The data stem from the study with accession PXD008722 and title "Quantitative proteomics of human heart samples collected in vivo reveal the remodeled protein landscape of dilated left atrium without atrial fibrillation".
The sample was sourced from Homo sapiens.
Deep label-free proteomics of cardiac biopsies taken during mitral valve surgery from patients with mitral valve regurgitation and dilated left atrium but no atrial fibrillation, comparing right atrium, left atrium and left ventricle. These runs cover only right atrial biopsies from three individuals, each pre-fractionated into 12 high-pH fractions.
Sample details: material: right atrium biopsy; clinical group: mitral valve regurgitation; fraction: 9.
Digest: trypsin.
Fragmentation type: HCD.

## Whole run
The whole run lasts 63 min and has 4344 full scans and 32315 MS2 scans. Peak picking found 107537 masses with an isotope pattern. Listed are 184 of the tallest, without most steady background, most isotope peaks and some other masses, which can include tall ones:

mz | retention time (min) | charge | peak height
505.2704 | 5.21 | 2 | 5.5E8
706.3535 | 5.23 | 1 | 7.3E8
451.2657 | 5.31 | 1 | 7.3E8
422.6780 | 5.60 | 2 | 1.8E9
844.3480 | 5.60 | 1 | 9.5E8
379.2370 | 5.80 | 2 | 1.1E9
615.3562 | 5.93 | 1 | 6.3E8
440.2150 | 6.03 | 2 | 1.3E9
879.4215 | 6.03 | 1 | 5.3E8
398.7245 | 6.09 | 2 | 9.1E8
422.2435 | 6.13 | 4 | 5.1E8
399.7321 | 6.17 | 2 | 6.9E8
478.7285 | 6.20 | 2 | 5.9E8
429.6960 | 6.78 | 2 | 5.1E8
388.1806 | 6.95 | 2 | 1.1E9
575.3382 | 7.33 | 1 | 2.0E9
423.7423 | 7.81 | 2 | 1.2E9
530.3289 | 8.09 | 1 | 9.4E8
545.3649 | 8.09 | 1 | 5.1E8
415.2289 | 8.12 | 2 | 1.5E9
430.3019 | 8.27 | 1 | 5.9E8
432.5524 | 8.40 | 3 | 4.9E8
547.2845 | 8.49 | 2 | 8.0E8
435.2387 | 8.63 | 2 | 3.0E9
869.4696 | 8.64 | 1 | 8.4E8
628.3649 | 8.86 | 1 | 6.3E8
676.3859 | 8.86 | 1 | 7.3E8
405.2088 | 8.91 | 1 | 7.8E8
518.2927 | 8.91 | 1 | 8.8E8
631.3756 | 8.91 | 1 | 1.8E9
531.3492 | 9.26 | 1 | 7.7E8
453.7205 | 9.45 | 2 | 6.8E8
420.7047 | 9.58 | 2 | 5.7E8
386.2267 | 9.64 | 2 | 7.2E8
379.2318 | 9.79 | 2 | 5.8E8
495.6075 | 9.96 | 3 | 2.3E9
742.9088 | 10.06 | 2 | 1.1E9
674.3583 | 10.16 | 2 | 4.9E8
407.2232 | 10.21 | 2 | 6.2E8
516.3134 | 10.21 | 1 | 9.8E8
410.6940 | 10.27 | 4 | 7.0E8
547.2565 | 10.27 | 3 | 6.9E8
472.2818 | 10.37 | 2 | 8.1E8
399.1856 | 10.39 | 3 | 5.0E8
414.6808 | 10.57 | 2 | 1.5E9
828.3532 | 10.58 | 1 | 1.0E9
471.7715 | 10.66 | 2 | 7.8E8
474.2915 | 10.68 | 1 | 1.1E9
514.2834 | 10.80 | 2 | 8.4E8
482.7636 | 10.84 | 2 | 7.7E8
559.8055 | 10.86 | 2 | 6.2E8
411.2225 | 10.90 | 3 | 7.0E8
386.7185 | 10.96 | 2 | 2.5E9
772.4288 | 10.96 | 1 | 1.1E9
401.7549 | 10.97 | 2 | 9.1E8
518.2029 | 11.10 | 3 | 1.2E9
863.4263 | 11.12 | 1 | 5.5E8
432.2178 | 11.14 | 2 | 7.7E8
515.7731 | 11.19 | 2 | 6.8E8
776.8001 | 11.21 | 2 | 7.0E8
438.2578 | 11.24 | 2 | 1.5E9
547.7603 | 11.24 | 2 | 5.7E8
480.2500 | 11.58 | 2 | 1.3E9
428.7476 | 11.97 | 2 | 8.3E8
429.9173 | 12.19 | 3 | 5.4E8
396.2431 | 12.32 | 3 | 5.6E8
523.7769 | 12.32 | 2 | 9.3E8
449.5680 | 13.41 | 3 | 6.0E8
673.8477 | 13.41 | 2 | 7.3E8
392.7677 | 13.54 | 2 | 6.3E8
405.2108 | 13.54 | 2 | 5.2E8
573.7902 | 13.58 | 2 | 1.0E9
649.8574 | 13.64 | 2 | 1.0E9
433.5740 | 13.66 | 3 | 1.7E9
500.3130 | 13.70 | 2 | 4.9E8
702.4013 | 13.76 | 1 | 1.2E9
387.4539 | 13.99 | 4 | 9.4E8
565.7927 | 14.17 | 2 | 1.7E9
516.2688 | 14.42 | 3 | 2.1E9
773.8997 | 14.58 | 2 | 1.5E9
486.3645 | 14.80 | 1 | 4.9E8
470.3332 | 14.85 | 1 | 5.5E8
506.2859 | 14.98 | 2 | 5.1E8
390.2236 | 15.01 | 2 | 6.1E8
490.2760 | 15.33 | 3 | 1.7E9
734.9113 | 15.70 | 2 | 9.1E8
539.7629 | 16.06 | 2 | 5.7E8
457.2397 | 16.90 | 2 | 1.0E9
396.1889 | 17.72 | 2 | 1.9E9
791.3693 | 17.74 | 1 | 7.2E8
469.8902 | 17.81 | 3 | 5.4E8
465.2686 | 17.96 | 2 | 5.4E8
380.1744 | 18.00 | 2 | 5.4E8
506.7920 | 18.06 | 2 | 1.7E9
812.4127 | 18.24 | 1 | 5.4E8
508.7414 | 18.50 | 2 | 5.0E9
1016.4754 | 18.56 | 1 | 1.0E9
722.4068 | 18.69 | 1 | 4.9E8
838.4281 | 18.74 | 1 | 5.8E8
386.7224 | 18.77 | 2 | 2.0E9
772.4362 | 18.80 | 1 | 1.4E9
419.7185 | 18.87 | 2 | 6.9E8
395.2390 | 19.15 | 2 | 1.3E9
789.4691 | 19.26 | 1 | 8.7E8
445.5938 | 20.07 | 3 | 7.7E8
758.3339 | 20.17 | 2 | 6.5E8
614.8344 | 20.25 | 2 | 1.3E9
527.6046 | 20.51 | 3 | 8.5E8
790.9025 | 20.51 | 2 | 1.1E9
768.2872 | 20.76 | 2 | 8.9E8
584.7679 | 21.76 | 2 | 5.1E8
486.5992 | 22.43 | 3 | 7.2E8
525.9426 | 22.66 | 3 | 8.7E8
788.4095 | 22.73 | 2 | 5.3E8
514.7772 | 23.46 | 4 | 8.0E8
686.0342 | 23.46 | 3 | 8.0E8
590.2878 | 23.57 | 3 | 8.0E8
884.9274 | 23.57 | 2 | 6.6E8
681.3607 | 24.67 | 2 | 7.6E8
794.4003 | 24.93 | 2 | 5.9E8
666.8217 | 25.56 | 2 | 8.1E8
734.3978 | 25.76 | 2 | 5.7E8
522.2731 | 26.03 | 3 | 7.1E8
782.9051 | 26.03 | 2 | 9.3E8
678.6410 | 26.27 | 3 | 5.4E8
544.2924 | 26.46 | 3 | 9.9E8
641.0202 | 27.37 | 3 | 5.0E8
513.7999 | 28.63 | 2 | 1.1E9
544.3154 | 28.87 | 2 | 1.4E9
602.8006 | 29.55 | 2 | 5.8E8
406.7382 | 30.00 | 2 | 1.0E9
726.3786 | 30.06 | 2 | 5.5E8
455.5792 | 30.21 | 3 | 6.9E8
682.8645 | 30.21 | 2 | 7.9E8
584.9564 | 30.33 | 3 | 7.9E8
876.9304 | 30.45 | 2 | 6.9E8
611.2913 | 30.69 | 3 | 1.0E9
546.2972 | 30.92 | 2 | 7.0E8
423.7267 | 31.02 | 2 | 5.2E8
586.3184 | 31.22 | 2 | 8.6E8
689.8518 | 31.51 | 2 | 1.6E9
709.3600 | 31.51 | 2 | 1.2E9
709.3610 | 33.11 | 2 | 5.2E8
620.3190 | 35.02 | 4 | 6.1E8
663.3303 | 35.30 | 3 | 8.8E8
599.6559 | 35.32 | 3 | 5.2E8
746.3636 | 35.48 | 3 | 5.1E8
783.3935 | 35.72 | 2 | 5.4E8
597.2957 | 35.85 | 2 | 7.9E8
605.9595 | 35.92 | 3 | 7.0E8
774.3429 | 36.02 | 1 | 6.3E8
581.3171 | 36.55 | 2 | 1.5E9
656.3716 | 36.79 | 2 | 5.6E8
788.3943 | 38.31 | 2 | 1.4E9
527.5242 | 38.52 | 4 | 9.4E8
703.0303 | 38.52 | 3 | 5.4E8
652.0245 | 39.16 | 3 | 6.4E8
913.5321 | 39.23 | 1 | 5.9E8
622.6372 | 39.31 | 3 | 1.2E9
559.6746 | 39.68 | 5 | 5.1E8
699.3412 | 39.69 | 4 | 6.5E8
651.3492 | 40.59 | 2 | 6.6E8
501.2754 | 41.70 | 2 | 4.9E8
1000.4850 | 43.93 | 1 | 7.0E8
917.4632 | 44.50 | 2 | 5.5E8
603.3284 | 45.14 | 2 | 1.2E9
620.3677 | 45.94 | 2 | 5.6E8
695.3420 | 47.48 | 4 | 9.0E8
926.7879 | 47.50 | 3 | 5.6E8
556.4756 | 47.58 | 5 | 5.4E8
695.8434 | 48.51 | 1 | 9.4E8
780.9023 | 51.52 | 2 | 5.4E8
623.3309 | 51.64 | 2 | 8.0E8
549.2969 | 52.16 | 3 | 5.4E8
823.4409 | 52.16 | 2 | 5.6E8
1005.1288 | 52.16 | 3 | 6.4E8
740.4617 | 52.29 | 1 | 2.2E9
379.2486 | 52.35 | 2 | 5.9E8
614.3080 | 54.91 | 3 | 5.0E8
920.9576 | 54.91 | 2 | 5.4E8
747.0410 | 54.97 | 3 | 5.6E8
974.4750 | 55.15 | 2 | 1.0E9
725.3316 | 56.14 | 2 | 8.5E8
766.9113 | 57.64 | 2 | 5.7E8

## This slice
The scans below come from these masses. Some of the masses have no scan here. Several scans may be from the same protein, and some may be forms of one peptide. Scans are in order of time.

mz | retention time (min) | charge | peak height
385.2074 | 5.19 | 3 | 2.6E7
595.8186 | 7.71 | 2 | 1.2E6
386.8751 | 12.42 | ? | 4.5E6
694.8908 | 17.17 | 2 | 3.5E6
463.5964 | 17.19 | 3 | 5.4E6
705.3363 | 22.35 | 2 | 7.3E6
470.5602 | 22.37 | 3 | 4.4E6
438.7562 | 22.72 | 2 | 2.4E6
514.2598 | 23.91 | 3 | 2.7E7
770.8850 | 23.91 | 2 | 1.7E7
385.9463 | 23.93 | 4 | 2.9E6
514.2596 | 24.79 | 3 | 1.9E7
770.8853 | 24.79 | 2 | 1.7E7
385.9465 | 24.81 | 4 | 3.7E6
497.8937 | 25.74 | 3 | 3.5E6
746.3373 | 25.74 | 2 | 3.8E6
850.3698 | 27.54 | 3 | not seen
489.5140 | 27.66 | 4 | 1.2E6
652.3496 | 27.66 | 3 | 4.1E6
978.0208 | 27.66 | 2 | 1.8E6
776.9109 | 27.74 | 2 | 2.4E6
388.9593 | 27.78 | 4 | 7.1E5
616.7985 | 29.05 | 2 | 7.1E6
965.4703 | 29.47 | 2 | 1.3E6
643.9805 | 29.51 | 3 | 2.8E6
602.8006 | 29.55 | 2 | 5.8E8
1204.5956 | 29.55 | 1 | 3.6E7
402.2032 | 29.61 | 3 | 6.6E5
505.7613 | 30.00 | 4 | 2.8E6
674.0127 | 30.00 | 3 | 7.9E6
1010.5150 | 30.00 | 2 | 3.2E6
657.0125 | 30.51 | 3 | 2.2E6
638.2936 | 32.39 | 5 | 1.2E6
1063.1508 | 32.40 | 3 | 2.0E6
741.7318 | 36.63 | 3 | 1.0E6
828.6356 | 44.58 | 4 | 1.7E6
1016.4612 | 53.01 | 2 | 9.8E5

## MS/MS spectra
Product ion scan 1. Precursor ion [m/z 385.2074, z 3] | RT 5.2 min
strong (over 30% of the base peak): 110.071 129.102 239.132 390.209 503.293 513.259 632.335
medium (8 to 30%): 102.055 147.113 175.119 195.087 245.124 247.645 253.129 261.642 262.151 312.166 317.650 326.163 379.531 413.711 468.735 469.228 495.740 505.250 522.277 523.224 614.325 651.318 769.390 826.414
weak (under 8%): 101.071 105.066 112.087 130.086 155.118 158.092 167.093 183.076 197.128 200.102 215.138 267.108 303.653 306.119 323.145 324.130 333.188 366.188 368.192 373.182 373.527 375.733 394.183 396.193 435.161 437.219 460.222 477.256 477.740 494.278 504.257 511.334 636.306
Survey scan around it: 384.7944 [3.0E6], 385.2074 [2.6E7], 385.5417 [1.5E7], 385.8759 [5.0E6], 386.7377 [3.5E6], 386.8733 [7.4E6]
Annotated peaks:
390.209 y4
503.293 y5
632.335 y6
110.071 Imm-H
513.259 y10++
102.055 Imm-E
826.414 y8
522.277 b5
261.642 b5++
326.163 b6++
317.650 b6-NH3++
175.119 y1
253.129 b5-NH3++
469.228 y9-NH3++
413.711 y8++
468.735 y9-H2O++
245.124 y2-NH3
505.250 b5-NH3
379.531 prec-NH3+++
651.318 b6
769.390 y7
614.325 y6-H2O
262.151 y2
195.087 int. GH
158.092 y1-NH3
333.188 y3
167.093 int. GH-CO
324.130 int. GHE
394.183 int. AQGH
306.119 int. GHE-H2O
373.182 y4-NH3
200.102 int. AQ
267.108 int. HE
368.192 b4-NH3
323.145 int. QGH
504.257 y10-H2O++
112.087 Imm-R-NH3
101.071 Imm-Q
477.740 y9++
Peptide call: KAQGHELGASR (confident, 99%)

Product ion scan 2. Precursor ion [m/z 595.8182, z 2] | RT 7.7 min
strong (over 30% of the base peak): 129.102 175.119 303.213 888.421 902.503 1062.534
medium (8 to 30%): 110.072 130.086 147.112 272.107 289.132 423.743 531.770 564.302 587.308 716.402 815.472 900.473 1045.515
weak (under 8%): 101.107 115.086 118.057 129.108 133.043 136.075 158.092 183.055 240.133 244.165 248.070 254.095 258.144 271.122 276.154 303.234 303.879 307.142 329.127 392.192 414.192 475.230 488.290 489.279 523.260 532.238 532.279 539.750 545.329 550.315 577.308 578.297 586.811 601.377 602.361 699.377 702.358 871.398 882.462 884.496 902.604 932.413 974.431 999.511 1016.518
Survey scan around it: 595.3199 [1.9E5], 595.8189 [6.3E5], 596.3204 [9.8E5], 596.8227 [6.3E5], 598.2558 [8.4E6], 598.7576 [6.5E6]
Annotated peaks:
303.213 y2
902.503 y8
1062.534 y9
175.119 y1
888.421 b8
587.308 prec-NH3++
716.402 y6
531.770 y9++
815.472 y7
289.132 b2
1045.515 y9-NH3
272.107 b2-NH3
101.107 a1
586.811 prec-H2O++
271.122 b2-H2O
475.230 b4
489.279 y4
702.358 b6
1016.518 b9
158.092 y1-NH3
602.361 y5
133.043 Imm-C(cam)
871.398 b8-NH3
523.260 y9-NH3++
248.070 int. C(cam)S
699.377 y6-NH3
884.496 y8-H2O
Peptide call: KC(cam)SVNLAN(deam)KR (confident, 99%)

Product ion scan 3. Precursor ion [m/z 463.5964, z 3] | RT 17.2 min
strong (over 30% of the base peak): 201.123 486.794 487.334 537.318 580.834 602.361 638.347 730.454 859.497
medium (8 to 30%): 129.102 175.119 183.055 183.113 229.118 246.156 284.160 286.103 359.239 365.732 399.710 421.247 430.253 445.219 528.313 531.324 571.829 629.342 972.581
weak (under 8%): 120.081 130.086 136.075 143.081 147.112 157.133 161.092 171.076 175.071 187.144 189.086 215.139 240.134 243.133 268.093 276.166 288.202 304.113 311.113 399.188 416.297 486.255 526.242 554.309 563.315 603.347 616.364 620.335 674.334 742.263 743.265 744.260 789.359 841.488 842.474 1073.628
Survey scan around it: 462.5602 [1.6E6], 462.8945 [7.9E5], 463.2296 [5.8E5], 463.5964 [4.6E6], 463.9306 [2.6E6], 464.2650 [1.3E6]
Annotated peaks:
638.347 y11++
580.834 y10++
859.497 y7
730.454 y6
486.794 y8++
201.123 a2
602.361 y5
537.318 y9++
487.334 y4
229.118 b2
629.342 y11-H2O++
972.581 y8
175.119 y1
286.103 int. DST-H2O
359.239 y3
430.253 y7++
421.247 y7-H2O++
365.732 y6++
571.829 y10-H2O++
246.156 y2
528.313 y9-H2O++
304.113 int. DST
187.144 int. TL-CO
399.188 b4-H2O
215.139 int. TL
189.086 int. ST
161.092 int. ST-CO
243.133 int. LE
486.255 int. LEKD
563.315 b10-H2O++
1073.628 y9
171.076 int. ST-H2O
841.488 y7-H2O
842.474 y7-NH3
Peptide call: LDSTLEKDKLAR (confident, 99%)

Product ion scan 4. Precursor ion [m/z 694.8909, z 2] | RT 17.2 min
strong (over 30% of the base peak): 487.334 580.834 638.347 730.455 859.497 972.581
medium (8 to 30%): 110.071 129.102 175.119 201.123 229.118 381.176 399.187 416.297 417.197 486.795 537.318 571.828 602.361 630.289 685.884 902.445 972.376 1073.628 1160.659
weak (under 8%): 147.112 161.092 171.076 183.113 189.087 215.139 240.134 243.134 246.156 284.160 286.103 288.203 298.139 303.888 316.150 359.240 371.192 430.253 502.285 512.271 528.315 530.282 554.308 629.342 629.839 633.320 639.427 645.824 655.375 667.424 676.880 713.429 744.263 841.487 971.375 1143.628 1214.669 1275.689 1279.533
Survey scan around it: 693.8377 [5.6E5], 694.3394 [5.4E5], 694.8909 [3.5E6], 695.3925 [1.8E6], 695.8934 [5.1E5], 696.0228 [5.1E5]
The same neutral mass as scan 3, at another charge and at about the same time. The peaks in common include that scan's y7, y7++, y8, y8++, y9, y9++, y10++ and y11++.
Annotated peaks:
580.834 y10++
859.497 y7
730.455 y6
638.347 y11++
487.334 y4
972.581 y8
602.361 y5
175.119 y1
685.884 prec-H2O++
399.187 b4-H2O
229.118 b2
1160.659 y10
537.318 y9++
486.795 y8++
1073.628 y9
902.445 b8
571.828 y10-H2O++
201.123 a2
417.197 b4
246.156 y2
1275.689 y11
359.240 y3
841.487 y7-H2O
316.150 b3
629.839 y11-NH3++
629.342 y11-H2O++
298.139 b3-H2O
430.253 y7++
502.285 a5
1214.669 b11
528.315 y9-H2O++
189.087 int. ST
512.271 b5-H2O
1143.628 b10
161.092 int. ST-CO
171.076 int. ST-H2O
530.282 b5
243.134 int. LE
713.429 y6-NH3
215.139 int. TL
Peptide call: LDSTLEKDKLAR (confident, 99%)

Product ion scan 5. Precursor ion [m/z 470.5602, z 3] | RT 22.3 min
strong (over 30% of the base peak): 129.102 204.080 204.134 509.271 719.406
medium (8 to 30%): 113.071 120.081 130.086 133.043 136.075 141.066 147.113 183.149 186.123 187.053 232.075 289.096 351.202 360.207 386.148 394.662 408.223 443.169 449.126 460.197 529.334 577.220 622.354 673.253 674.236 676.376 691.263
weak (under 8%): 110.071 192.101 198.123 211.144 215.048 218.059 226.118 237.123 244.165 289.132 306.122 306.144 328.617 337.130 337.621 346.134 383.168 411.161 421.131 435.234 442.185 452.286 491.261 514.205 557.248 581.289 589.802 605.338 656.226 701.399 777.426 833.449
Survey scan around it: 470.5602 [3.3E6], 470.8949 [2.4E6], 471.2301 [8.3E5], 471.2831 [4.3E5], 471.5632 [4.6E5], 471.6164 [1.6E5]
Annotated peaks:
509.271 y5
129.102 y1-H2O
719.406 y7
204.080 a2
204.134 y2
691.263 b6
183.149 int. PI-CO
408.223 y4
133.043 a1
674.236 b6-NH3
120.081 Imm-F
386.148 b7-NH3++
351.202 y3
147.113 y1
232.075 b2
130.086 y1-NH3
622.354 y6
360.207 y7++
289.096 b3
577.220 b5
186.123 y2-H2O
673.253 b6-H2O
460.197 int. GC(cam)KN
394.662 b7++
449.126 b4
833.449 y8
491.261 y5-H2O
337.621 b6-NH3++
211.144 int. PI
337.130 b6-H2O++
306.144 int. TGF
701.399 y7-H2O
346.134 b6++
218.059 int. GC(cam)
581.289 y11-NH3++
289.132 int. C(cam)K
589.802 y11++
421.131 a4
Peptide call: C(cam)AGC(cam)KNPITGFGK (confident, 99%)

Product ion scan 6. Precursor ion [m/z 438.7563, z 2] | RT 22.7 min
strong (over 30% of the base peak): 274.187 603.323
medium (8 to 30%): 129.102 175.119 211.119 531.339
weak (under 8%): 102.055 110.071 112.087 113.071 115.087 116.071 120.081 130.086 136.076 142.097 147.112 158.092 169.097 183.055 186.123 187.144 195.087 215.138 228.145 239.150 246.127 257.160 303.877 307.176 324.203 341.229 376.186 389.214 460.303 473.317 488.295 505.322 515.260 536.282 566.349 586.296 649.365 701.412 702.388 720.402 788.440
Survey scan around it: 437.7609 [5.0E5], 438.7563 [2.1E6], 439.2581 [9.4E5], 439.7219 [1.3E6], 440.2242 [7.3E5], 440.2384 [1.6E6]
Annotated peaks:
274.187 y2
603.323 b5
175.119 y1
211.119 b2-NH3
649.365 y5
257.160 y2-NH3
324.203 b3-NH3
158.092 y1-NH3
228.145 b2
488.295 b4
536.282 y4
120.081 Imm-F
376.186 int. LFD
112.087 Imm-R-NH3
702.388 b6
460.303 a4
586.296 b5-NH3
389.214 y3
788.440 y6-NH3
341.229 b3
Peptide call: ARLFDVR (confident, 99%)

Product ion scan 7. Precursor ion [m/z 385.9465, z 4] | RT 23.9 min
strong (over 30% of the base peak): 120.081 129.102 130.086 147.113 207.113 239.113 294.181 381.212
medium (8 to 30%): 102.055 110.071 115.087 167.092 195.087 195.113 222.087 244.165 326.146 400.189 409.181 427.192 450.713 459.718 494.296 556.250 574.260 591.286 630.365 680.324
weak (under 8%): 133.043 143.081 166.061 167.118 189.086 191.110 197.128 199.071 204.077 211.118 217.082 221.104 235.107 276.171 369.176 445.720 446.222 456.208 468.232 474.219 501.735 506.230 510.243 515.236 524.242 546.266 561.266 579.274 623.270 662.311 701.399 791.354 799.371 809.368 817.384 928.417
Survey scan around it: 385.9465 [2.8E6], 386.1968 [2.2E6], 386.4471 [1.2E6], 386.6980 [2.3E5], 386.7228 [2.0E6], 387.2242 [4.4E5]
Annotated peaks:
381.212 y3
239.113 b2
147.113 y1
207.113 int. SF-CO
129.102 y1-H2O
130.086 y1-NH3
120.081 Imm-F
294.181 y2
494.296 y4
102.055 Imm-E
459.718 b8++
574.260 b5
450.713 b8-H2O++
556.250 b5-H2O
409.181 b4-H2O
110.071 Imm-H
427.192 b4
400.189 b7-H2O++
326.146 b3
217.082 int. N(deam)T
211.118 a2
817.384 b7
276.171 y2-H2O
189.086 int. ST
515.236 b9-H2O++
191.110 y3++
235.107 int. SF
524.242 b9++
199.071 int. N(deam)T-H2O
474.219 int. KN(deam)TE
799.371 b7-H2O
546.266 a5
221.104 b2-H2O
Peptide call: THSTFKN(deam)TEISFK (fairly confident, 95%)

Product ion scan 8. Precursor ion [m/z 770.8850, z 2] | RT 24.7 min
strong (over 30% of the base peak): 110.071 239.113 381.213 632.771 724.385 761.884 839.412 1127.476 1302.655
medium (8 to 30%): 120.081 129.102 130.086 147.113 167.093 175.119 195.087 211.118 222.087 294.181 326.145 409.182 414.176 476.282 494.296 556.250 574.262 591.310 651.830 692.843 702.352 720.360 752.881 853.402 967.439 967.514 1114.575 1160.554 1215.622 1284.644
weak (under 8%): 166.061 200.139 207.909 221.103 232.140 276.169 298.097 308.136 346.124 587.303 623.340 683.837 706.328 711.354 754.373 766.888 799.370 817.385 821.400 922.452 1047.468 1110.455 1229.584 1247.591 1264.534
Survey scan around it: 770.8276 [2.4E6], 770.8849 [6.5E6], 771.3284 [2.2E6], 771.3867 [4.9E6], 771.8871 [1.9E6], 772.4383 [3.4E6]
The same neutral mass as scan 7, at another charge. Recurring here: scan 7's b2, b3, b5, b7, y1, y2, y3 and y4.
Annotated peaks:
239.113 b2
1302.655 y11
761.884 prec-H2O++
839.412 y7
724.385 y6
110.071 Imm-H
381.213 y3
129.102 y1-H2O
294.181 y2
1215.622 y10
147.113 y1
720.360 y12++
326.145 b3
651.830 y11++
1114.575 y9
494.296 y4
120.081 Imm-F
476.282 y4-H2O
556.250 b5-H2O
967.514 y8
130.086 y1-NH3
211.118 a2
409.182 b4-H2O
1160.554 b10
1284.644 y11-H2O
574.262 b5
702.352 b6
817.385 b7
821.400 y7-H2O
276.169 y2-H2O
1047.468 b9
308.136 b3-H2O
799.370 b7-H2O
1247.591 b11
346.124 int. N(deam)TE
221.103 b2-H2O
1229.584 b11-H2O
623.340 y5
711.354 y12-H2O++
Peptide call: THSTFKN(deam)TEISFK (confident, 99%)

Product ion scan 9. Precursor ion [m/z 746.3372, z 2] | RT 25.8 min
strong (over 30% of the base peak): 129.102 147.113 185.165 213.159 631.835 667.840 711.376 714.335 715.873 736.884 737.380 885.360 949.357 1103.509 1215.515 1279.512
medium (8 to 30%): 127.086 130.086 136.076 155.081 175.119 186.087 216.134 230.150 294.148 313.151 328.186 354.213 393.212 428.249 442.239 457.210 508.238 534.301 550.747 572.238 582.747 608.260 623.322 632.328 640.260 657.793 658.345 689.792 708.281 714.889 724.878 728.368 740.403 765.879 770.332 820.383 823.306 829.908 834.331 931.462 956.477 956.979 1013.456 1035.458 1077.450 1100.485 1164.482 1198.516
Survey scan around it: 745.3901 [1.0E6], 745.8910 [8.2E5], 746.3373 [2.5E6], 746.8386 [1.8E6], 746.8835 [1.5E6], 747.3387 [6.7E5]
Annotated peaks:
185.165 a2
129.102 y1-H2O
1215.515 y10-CH4SO
714.335 prec-CH4SO++
885.360 y7-CH4SO
949.357 y7
213.159 b2
147.113 y1
1279.512 y10
608.260 y10-CH4SO++
136.076 Imm-Y
294.148 y2
457.210 y3
582.747 y9++
640.260 y10++
1100.485 y9-CH4SO
328.186 b3
1035.458 b9
130.086 y1-NH3
834.331 y6
393.212 y3-CH4SO
770.332 y6-CH4SO
1164.482 y9
230.150 y2-CH4SO
572.238 y4
508.238 y4-CH4SO
1013.456 y8-CH4SO
657.793 y11-CH4SO++
1198.516 b10
550.747 y9-CH4SO++
689.792 y11++
658.345 b6
1077.450 y8
Peptide call: LVDSKN(deam)FDDYM(ox)K (confident, 99%)

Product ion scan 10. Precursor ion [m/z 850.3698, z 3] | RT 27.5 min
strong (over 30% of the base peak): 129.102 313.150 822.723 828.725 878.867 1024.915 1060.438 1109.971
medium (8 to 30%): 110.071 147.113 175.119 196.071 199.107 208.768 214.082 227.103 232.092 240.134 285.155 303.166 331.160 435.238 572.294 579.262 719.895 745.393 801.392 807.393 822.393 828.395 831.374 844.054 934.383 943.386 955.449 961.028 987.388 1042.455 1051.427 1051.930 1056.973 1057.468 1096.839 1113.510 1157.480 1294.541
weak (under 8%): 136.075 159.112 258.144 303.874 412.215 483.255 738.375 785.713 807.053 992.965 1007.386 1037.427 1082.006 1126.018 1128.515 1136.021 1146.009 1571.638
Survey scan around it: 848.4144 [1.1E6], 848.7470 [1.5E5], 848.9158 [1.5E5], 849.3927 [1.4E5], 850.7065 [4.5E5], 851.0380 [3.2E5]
Annotated peaks:
1060.438 y16++
129.102 y1-H2O
1109.971 y17++
1024.915 y15++
878.867 y13++
313.150 b4-H2O
214.082 b3-H2O
943.386 y14++
1051.930 y16-NH3++
110.071 Imm-H
331.160 b4
572.294 y4
1042.455 y7
1294.541 y9
934.383 y14-H2O++
1157.480 y8
303.166 a4
1051.427 y16-H2O++
435.238 y3
147.113 y1
232.092 b3
412.215 b5-H2O
136.075 Imm-Y
483.255 b6-H2O
1571.638 y11
Peptide call: GSSVVAYEGQSW(kyn)HDYC(cam)FHC(cam)KK (fairly confident, 85%)

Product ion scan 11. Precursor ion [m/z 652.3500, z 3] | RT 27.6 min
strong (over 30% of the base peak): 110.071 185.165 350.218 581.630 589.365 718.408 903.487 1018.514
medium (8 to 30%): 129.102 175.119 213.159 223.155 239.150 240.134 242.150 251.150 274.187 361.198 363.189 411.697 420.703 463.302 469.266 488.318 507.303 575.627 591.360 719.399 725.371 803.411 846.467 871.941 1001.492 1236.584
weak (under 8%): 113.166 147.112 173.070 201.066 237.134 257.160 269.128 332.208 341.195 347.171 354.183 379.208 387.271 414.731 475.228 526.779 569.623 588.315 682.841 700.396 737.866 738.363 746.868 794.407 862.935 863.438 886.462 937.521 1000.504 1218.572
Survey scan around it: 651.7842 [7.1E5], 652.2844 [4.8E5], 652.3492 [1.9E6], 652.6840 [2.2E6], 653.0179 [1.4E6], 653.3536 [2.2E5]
Annotated peaks:
1018.514 y9
903.487 y8
110.071 Imm-H
350.218 b3
185.165 a2
589.365 y5
581.630 y14+++
718.408 y6
251.150 int. HL
175.119 y1
488.318 y4
871.941 y14++
223.155 int. HL-CO
591.360 b5
469.266 b7++
846.467 y7
1236.584 y10
1001.492 y9-NH3
463.302 b4
507.303 int. HLQK
213.159 b2
242.150 int. LQ
274.187 y2
803.411 y13++
237.134 int. VH
332.208 b3-H2O
738.363 y12-NH3++
526.779 b8++
387.271 y3
379.208 int. HLQ
588.315 int. LQKW(diox)
737.866 y12-H2O++
1000.504 y9-H2O
682.841 y11++
1218.572 y10-H2O
863.438 y14-H2O++ isotope
475.228 int. QKW(diox)
794.407 y13-H2O++
257.160 y2-NH3
886.462 y8-NH3
937.521 b7
746.868 y12++
414.731 y7-H2O++
862.935 y14-H2O++
347.171 int. KW(diox)
700.396 y6-H2O
Peptide call: LVHLQKW(diox)DGQETTLVR (fairly confident, 90%)

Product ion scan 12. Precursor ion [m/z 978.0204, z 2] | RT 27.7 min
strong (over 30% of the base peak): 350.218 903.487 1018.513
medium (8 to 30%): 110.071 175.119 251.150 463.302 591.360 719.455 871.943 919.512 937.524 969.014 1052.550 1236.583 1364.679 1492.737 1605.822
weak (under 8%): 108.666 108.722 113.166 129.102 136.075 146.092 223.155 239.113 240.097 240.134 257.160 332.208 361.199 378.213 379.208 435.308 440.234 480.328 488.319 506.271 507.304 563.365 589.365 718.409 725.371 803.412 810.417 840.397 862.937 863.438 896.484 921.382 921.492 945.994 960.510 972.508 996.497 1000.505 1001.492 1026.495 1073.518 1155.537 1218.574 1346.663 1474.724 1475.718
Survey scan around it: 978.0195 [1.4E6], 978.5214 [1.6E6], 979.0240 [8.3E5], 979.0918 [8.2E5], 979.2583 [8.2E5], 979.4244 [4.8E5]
The same neutral mass as scan 11, in a different charge state and at about the same time. The peaks in common include scan 11's y4, y5, y6, y8, y9, y10, y13++ and y14++.
Annotated peaks:
1018.513 y9
350.218 b3
903.487 y8
871.943 y14++
1236.583 y10
463.302 b4
591.360 b5
937.524 b7
1492.737 y12
110.071 Imm-H
1364.679 y11
969.014 prec-H2O++
175.119 y1
719.455 b6
251.150 int. HL
1052.550 b8
1605.822 y13
919.512 b7-H2O
863.438 y14-NH3++
862.937 y14-H2O++
1475.718 y12-NH3
379.208 int. HLQ
589.365 y5
435.308 a4
1218.574 y10-H2O
1001.492 y9-NH3
507.304 int. HLQK
332.208 b3-H2O
223.155 int. HL-CO
1000.505 y9-H2O
1346.663 y11-H2O
1474.724 y12-H2O
563.365 a5
803.412 y13++
488.319 y4
718.409 y6
257.160 y2-NH3
Peptide call: LVHLQKW(diox)DGQETTLVR (fairly confident, 90%)

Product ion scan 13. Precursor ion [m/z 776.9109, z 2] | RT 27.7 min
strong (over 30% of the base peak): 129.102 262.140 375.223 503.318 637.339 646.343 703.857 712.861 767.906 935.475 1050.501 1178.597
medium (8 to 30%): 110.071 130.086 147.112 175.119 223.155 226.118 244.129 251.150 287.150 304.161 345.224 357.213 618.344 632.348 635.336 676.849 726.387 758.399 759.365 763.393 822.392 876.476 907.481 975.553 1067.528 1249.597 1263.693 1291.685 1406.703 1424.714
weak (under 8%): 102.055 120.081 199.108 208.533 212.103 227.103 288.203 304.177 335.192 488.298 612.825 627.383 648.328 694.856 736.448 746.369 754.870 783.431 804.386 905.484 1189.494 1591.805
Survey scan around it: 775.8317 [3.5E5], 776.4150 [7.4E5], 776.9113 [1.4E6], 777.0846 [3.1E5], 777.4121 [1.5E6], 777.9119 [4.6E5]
Annotated peaks:
1050.501 b9
703.857 b12++
129.102 y1-H2O
767.906 prec-H2O++
1178.597 b10
646.343 b11++
262.140 y2
935.475 b8
637.339 b11-H2O++
503.318 y4
375.223 y3
147.112 y1
244.129 y2-H2O
1291.685 b11
822.392 b7
907.481 a8
357.213 y3-H2O
1406.703 b12
130.086 y1-NH3
1263.693 a11
287.150 b2-NH3
618.344 y5
488.298 b4
648.328 b5
804.386 b7-H2O
120.081 Imm-F
694.856 b12-H2O++
304.177 b2
905.484 y8
Peptide call: FRAIC(cam)SSIDKLDK (confident, 99%)

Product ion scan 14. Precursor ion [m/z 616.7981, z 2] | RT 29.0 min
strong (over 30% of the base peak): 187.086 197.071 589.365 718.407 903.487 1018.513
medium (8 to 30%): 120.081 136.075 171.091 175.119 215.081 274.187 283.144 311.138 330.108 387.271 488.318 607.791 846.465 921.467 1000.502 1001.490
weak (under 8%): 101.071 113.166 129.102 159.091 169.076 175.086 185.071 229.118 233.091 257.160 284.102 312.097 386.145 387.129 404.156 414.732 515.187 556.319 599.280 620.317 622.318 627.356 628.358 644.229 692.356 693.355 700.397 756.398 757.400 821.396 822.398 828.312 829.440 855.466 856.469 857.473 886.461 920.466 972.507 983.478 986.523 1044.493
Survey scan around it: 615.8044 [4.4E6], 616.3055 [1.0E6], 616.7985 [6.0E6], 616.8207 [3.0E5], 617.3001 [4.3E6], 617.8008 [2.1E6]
Relative to scan 12, this peptide measures about 722.44 Da lighter. Shared peaks include scan 12's y1, y4, y5, y6, y8 and y9. Moved by the same mass: scan 12's b7 to 215.081 (b1 here), b8 to 330.108 (b2 here).
Annotated peaks:
1018.513 y9
187.086 a1
903.487 y8
718.407 y6
589.365 y5
175.119 y1
488.318 y4
846.465 y7
1001.490 y9-NH3
607.791 prec-H2O++
1000.502 y9-H2O
330.108 b2
274.187 y2
215.081 b1
387.271 y3
387.129 b3
886.461 y8-NH3
829.440 y7-NH3
515.187 b4
700.397 y6-H2O
312.097 b2-H2O
257.160 y2-NH3
644.229 b5
414.732 y7-H2O++
101.071 Imm-Q
159.091 Imm-W
828.312 b7-H2O
Peptide call: (fo)-WDGQETTLVR (fairly confident, 85%)

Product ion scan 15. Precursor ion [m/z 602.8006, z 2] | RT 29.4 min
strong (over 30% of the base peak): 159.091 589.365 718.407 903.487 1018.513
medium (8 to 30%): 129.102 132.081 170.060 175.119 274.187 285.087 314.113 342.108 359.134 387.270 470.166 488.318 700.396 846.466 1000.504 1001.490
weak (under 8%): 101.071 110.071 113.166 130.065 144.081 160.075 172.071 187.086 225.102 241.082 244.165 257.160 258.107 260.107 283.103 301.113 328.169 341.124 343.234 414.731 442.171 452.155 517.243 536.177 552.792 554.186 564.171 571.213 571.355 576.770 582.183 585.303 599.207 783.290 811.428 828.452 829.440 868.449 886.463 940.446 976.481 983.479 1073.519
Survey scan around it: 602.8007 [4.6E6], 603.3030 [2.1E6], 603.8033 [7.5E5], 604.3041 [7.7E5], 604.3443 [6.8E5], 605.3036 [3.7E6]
Against scan 14, this peptide measures about 27.99 Da lighter. Shared peaks include that scan's y2, y3, y4, y5, y6, y7, y8 and y9. Shifted by that mass: scan 14's b3 to 359.134.
Annotated peaks:
159.091 Imm-W
1018.513 y9
589.365 y5
718.407 y6
903.487 y8
488.318 y4
175.119 y1
846.466 y7
274.187 y2
387.270 y3
1001.490 y9-NH3
359.134 b3
700.396 y6-H2O
470.166 b4-NH3
1000.504 y9-H2O
829.440 y7-NH3
341.124 b3-H2O
414.731 y7-H2O++
886.463 y8-NH3
599.207 b5-NH3
101.071 Imm-Q
301.113 int. DGQ
258.107 int. QE
257.160 y2-NH3
828.452 y7-H2O
571.355 y5-H2O
Peptide call: WDGQETTLVR (confident, 99%)

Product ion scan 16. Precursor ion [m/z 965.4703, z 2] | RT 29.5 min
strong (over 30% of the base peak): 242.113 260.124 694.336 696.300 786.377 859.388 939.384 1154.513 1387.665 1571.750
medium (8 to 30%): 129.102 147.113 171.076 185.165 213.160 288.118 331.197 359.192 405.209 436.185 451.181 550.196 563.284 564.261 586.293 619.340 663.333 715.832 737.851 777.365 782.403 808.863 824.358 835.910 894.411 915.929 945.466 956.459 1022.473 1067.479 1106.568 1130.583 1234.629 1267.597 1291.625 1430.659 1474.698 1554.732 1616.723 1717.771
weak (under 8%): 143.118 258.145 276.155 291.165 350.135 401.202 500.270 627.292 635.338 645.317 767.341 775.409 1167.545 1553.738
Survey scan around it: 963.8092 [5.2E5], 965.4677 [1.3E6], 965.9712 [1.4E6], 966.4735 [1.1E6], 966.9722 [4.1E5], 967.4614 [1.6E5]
Annotated peaks:
1154.513 y10
696.300 y5
859.388 y15++
939.384 y8
1267.597 y11
824.358 y7
1430.659 y12
436.185 y3
185.165 a2
1067.479 y9
213.160 b2
129.102 y1-H2O
663.333 b6
288.118 int. TGE
956.459 prec-H2O++
808.863 y14++
1234.629 b12
1717.771 y15
451.181 int. TGEY
1616.723 y14
1106.568 b10
915.929 y16++
147.113 y1
550.196 int. PYC(cam)E
715.832 y12++
767.341 y6
645.317 b6-H2O
276.155 y2
635.338 a6
350.135 int. GEY
258.145 y2-H2O
500.270 b5
401.202 int. LTGE
Peptide call: VLTGEYISKDGAPYC(cam)EK (confident, 99%)
Apparently also in the isolation window: TSAVPSPC(cam)GKYYTLNGSK, charge 2, m/z 965.47; its peaks: b3 260.124, y3 291.165, b4 359.192, y4 405.209, y6 619.340, y7 782.403, y8 945.466, y10 1130.583, y12 1387.665, y13 1474.698, y14 1571.750

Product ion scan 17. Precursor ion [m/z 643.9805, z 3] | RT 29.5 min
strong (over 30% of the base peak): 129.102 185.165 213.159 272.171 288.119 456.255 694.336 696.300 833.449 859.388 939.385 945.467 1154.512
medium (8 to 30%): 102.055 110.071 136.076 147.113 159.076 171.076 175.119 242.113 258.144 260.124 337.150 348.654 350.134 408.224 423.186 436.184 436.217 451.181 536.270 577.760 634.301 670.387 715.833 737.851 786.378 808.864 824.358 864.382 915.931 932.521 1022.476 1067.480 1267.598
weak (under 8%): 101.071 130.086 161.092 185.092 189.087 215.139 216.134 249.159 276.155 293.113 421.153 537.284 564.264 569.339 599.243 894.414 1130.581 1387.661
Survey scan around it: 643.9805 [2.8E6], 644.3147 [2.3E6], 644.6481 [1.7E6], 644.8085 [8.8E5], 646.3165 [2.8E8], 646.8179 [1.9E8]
The same neutral mass as scan 16, at another charge and at about the same time. Recurring here: that scan's y8, y9, y10, y11, y12++, y14++, y15++ and y16++.
Annotated peaks:
185.165 a2
859.388 y15++
696.300 y5
1154.512 y10
129.102 y1-H2O
939.385 y8
213.159 b2
288.119 int. TGE
824.358 y7
451.181 int. TGEY
808.864 y14++
136.076 Imm-Y
1267.598 y11
1067.480 y9
715.833 y12++
147.113 y1
436.184 y3
915.931 y16++
159.076 int. TG
350.134 int. GEY
102.055 Imm-E
348.654 y5++
258.144 y2-H2O
577.760 y10++
634.301 y11++
216.134 int. SK
599.243 y4
130.086 y1-NH3
276.155 y2
215.139 int. LT
293.113 int. EY
421.153 int. PYC(cam)
Peptide call: VLTGEYISKDGAPYC(cam)EK (confident, 99%)
Apparently also in the isolation window: EPQVYTLPPSR, charge 2, m/z 643.84; its peaks: y1 175.119, y4 456.255, y5 569.339, y6 670.387, y7 833.449, y8 932.521

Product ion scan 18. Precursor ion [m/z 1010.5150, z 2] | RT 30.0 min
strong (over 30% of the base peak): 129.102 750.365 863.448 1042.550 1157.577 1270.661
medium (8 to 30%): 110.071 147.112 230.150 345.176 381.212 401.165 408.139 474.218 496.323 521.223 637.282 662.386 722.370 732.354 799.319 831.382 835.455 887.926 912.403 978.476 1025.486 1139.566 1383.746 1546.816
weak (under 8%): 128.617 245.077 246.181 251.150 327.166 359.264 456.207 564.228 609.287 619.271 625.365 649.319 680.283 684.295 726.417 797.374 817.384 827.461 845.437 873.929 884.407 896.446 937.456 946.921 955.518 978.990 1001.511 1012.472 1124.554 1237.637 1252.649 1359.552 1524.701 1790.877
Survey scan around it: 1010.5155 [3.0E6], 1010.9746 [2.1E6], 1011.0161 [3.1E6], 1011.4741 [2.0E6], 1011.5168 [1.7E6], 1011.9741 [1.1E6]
Annotated peaks:
1157.577 y10
1270.661 y11
1042.550 y9
750.365 b6
863.448 b7
129.102 y1-H2O
1383.746 y12
408.139 int. DEY
637.282 b5
496.323 y4
521.223 int. DEYL
978.476 b8
230.150 b2
831.382 b14++
345.176 b3
474.218 b4
722.370 a6
110.071 Imm-H
1546.816 y13
835.455 a7
732.354 b6-H2O
147.112 y1
1139.566 y10-H2O
887.926 b15++
845.437 b7-H2O
246.181 y2
609.287 a5
1001.511 prec-H2O++
245.077 int. DE
827.461 y7
1524.701 b13
359.264 y3
1790.877 y15
327.166 b3-H2O
619.271 b5-H2O
955.518 y8
625.365 y5
251.150 int. HI
937.456 b16++
1252.649 y11-H2O
726.417 y6
456.207 b4-H2O
Peptide call: TKDEYLIN(deam)SQTTEHIVK (confident, 99%)

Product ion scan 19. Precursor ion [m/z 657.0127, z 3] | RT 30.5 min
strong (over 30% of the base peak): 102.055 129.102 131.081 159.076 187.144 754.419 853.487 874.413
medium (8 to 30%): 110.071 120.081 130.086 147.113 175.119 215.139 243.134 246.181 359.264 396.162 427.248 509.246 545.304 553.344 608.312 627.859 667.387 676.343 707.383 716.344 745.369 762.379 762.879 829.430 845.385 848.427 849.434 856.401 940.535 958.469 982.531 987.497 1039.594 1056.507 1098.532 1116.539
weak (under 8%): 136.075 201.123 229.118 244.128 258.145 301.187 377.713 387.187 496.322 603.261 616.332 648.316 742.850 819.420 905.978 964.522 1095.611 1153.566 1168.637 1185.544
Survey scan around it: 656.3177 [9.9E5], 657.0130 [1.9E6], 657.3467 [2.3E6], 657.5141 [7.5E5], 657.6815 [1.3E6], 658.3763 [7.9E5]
Annotated peaks:
754.419 y7
874.413 b8
853.487 y8
131.081 a2
129.102 y1-H2O
159.076 b2
102.055 Imm-E
1116.539 b10
982.531 y9
987.497 b9
147.113 y1
667.387 y6
608.312 b11++
215.139 int. EL-CO
110.071 Imm-H
130.086 y1-NH3
553.344 y5
246.181 y2
427.248 y8++
745.369 b7
849.434 y15++
243.134 int. EL
359.264 y3
856.401 b8-H2O
396.162 int. SNGH
1098.532 b10-H2O
201.123 int. LD-CO
616.332 b6
244.128 int. DK
387.187 b4
1095.611 y10
964.522 y9-H2O
905.978 y16++
258.145 b5++
377.713 y7++
229.118 int. LD
496.322 y4
Peptide call: SALDKTEELEVSNGHLVK (confident, 99%)

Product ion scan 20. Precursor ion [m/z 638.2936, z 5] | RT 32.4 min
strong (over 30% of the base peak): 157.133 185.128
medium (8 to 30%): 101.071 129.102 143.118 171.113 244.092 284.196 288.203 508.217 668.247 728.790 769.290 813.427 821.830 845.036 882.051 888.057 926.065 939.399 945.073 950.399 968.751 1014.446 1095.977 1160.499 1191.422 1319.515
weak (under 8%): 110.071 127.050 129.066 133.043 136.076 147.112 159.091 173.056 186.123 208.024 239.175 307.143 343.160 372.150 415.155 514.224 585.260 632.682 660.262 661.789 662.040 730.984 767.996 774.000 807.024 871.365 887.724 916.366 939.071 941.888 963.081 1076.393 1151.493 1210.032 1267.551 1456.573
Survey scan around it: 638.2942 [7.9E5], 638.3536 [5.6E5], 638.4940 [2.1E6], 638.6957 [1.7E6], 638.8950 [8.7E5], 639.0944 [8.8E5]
Annotated peaks:
157.133 a2
185.128 b2
143.118 int. VA-CO
945.073 y23+++
171.113 int. VA
950.399 y15++
129.102 y1-H2O
1191.422 y9
668.247 y5
968.751 y24+++
284.196 b3
101.071 Imm-Q
1160.499 y18++
845.036 y20+++
821.830 y12++
728.790 y11++
1095.977 y17++
244.092 int. DQ
888.057 y21+++ isotope
1319.515 y10
926.065 y22+++
769.290 y6
1014.446 y16++
508.217 y4
1076.393 y8
129.066 int. AG
307.143 y2
660.262 y10++
110.071 Imm-H
774.000 y18+++
807.024 y19+++
136.076 Imm-Y
887.724 y21+++
159.091 Imm-W
1210.032 y19++
173.056 int. GD
730.984 y17+++
941.888 y15-NH3++
1456.573 y11
415.155 int. GDQN
147.112 y1
1151.493 y18-H2O++
343.160 int. NVE
916.366 y7
133.043 Imm-C(cam)
871.365 y13++
372.150 int. AGDQ
186.123 int. KG
Peptide call: AIVAGDQNVEYKGTVWHKDC(cam)FTC(cam)SNC(cam)K (confident, 99%)

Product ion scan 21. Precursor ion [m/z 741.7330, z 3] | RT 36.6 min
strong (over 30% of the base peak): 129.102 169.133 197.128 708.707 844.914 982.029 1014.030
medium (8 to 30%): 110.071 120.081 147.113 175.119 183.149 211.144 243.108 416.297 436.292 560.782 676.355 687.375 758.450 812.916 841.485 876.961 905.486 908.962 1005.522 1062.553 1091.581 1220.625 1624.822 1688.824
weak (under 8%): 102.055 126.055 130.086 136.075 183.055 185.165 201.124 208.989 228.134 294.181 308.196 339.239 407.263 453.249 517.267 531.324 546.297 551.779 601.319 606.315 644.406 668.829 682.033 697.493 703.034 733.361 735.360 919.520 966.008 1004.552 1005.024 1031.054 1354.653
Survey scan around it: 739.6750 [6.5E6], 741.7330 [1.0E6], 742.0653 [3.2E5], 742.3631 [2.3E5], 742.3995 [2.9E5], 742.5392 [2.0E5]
Annotated peaks:
1014.030 y18++
708.707 y19+++
169.133 a2
844.914 y15++
982.029 y18-CH4SO++
197.128 b2
908.962 y16++
905.486 y7
1688.824 y15
416.297 y3
812.916 y15-CH4SO++
175.119 y1
436.292 int. PPIK
183.149 int. PI-CO
841.485 y7-CH4SO
1062.553 y19++
676.355 y18+++
1624.822 y15-CH4SO
758.450 y6
243.108 int. NAG
876.961 y16-CH4SO++
1005.522 y18-NH3++
1091.581 y9
211.144 int. PI
1220.625 y10
546.297 y9++
531.324 y4
339.239 int. PIK
453.249 y7++
102.055 Imm-E
1005.024 y18-H2O++
644.406 y5
308.196 b6-NH3++
601.319 b12-H2O++
1004.552 y8
228.134 int. NL
294.181 b3
407.263 b4
Peptide call: VPPIKPNAGEESVM(ox)NLDKLR (confident, 99%)

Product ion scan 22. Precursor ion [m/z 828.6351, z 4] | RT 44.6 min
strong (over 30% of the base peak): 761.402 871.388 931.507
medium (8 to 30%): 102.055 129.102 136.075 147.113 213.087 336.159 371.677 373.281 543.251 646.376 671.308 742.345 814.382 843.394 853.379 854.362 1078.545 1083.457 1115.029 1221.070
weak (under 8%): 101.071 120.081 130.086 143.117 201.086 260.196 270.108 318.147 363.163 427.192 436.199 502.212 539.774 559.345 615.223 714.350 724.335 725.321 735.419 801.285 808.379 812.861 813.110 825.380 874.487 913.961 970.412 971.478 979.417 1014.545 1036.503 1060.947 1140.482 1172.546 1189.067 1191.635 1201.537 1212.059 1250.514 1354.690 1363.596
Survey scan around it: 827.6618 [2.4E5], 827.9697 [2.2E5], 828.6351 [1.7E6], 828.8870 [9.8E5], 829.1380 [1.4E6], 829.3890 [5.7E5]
Annotated peaks: no assignments
Peptide call: not identified

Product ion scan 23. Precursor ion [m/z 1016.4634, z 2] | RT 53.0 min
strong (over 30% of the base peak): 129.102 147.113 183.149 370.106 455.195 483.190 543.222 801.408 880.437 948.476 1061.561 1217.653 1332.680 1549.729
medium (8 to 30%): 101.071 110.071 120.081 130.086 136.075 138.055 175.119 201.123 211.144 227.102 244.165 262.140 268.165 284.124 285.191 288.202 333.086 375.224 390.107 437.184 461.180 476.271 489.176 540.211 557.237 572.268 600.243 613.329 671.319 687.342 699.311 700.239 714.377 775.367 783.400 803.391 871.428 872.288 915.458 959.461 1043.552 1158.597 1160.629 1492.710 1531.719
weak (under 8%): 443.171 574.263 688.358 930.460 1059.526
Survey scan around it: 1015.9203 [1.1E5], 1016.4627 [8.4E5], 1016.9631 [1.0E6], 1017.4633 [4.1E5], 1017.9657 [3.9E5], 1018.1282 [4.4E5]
Annotated peaks:
1061.561 y9
370.106 b3
948.476 y8
183.149 int. PI-CO
801.408 y7
1217.653 y11
1549.729 y14
483.190 b4
1332.680 y12
455.195 a4
129.102 y1-H2O
880.437 y16++
543.222 int. PIGC(cam)D
147.113 y1
613.329 y5
476.271 y4
540.211 b5
262.140 y2
714.377 y6
872.288 b8
775.367 y14++
120.081 Imm-F
268.165 int. PIG
1492.710 y13
333.086 int. GC(cam)D
390.107 int. GC(cam)DG
110.071 Imm-H
600.243 int. PIGC(cam)DG
1043.552 y9-H2O
375.224 y3
130.086 y1-NH3
1160.629 y10
211.144 int. PI
871.428 y16-H2O++
1531.719 y14-H2O
227.102 int. EP
783.400 y7-H2O
700.239 b6
930.460 y8-H2O
Peptide call: C(pyrocam)EPIGC(cam)DGVLFSTHTLDK (leaning, 75%)

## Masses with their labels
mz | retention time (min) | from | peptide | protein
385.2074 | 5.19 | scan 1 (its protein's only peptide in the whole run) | KAQGHELGASR | CHDH (rests on one peptide)
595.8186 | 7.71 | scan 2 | KC(cam)SVNLAN(deam)KR | FHL1 (or a close relative)
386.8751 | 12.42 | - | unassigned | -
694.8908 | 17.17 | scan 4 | LDSTLEKDKLAR | AFG3L2
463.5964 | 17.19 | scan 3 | LDSTLEKDKLAR | AFG3L2
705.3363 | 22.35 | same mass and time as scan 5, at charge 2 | C(cam)AGC(cam)KNPITGFGK | FHL1 (or a close relative)
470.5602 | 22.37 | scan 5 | C(cam)AGC(cam)KNPITGFGK | FHL1 (or a close relative)
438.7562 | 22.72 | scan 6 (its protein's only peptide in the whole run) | ARLFDVR | TSTD1 (rests on one peptide)
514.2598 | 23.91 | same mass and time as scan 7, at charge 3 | THSTFKN(deam)TEISFK | FABP3
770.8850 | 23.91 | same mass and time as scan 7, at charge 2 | THSTFKN(deam)TEISFK | FABP3
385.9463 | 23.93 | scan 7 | THSTFKN(deam)TEISFK | FABP3
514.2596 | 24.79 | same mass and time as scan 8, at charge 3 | THSTFKN(deam)TEISFK | FABP3
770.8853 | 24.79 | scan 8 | THSTFKN(deam)TEISFK | FABP3
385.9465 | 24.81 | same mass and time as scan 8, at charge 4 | THSTFKN(deam)TEISFK | FABP3
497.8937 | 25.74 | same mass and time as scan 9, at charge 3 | LVDSKN(deam)FDDYM(ox)K | FABP3
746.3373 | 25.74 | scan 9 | LVDSKN(deam)FDDYM(ox)K | FABP3
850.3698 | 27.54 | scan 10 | GSSVVAYEGQSW(kyn)HDYC(cam)FHC(cam)KK | FHL1 (or a close relative)
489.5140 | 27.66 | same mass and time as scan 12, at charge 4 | LVHLQKW(diox)DGQETTLVR | FABP3
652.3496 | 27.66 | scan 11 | LVHLQKW(diox)DGQETTLVR | FABP3
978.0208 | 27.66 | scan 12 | LVHLQKW(diox)DGQETTLVR | FABP3
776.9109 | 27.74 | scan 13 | FRAIC(cam)SSIDKLDK | HARS2
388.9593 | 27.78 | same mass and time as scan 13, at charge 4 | FRAIC(cam)SSIDKLDK | HARS2
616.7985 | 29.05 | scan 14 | (fo)-WDGQETTLVR | FABP3
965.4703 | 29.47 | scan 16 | VLTGEYISKDGAPYC(cam)EK | ABLIM1
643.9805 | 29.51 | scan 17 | VLTGEYISKDGAPYC(cam)EK | ABLIM1
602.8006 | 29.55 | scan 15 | WDGQETTLVR | FABP3
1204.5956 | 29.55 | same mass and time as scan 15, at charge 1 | WDGQETTLVR | FABP3
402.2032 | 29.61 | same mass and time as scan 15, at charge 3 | WDGQETTLVR | FABP3
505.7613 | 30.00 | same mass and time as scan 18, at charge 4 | TKDEYLIN(deam)SQTTEHIVK | IARS2
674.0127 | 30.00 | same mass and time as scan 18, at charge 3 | TKDEYLIN(deam)SQTTEHIVK | IARS2
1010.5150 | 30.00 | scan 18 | TKDEYLIN(deam)SQTTEHIVK | IARS2
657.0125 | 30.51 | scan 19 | SALDKTEELEVSNGHLVK | LRRFIP1
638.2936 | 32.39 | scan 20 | AIVAGDQNVEYKGTVWHKDC(cam)FTC(cam)SNC(cam)K | FHL1 (or a close relative)
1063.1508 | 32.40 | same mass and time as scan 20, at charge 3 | AIVAGDQNVEYKGTVWHKDC(cam)FTC(cam)SNC(cam)K | FHL1 (or a close relative)
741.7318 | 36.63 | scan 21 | VPPIKPNAGEESVM(ox)NLDKLR | SDHA
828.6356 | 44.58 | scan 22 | unassigned | -
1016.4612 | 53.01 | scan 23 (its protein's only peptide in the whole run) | C(pyrocam)EPIGC(cam)DGVLFSTHTLDK (uncertain) | ADAMTSL2, if the peptide is right (rests on one peptide)

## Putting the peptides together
- Scans 2, 5, 10 and 20: 4 peptides of Isoform 5 of Four and a half LIM domains protein 1 (FHL1, Q13642-5). These scans cover residues 123-149 and 237-279 of its 296 residues. Each could also come from a close relative.
- Scans 7, 8, 9, 11, 12, 14 and 15: 4 peptides of Fatty acid-binding protein, heart (FABP3, P05413). These scans cover residues 11-22, 54-66 and 92-107 of its 133 residues.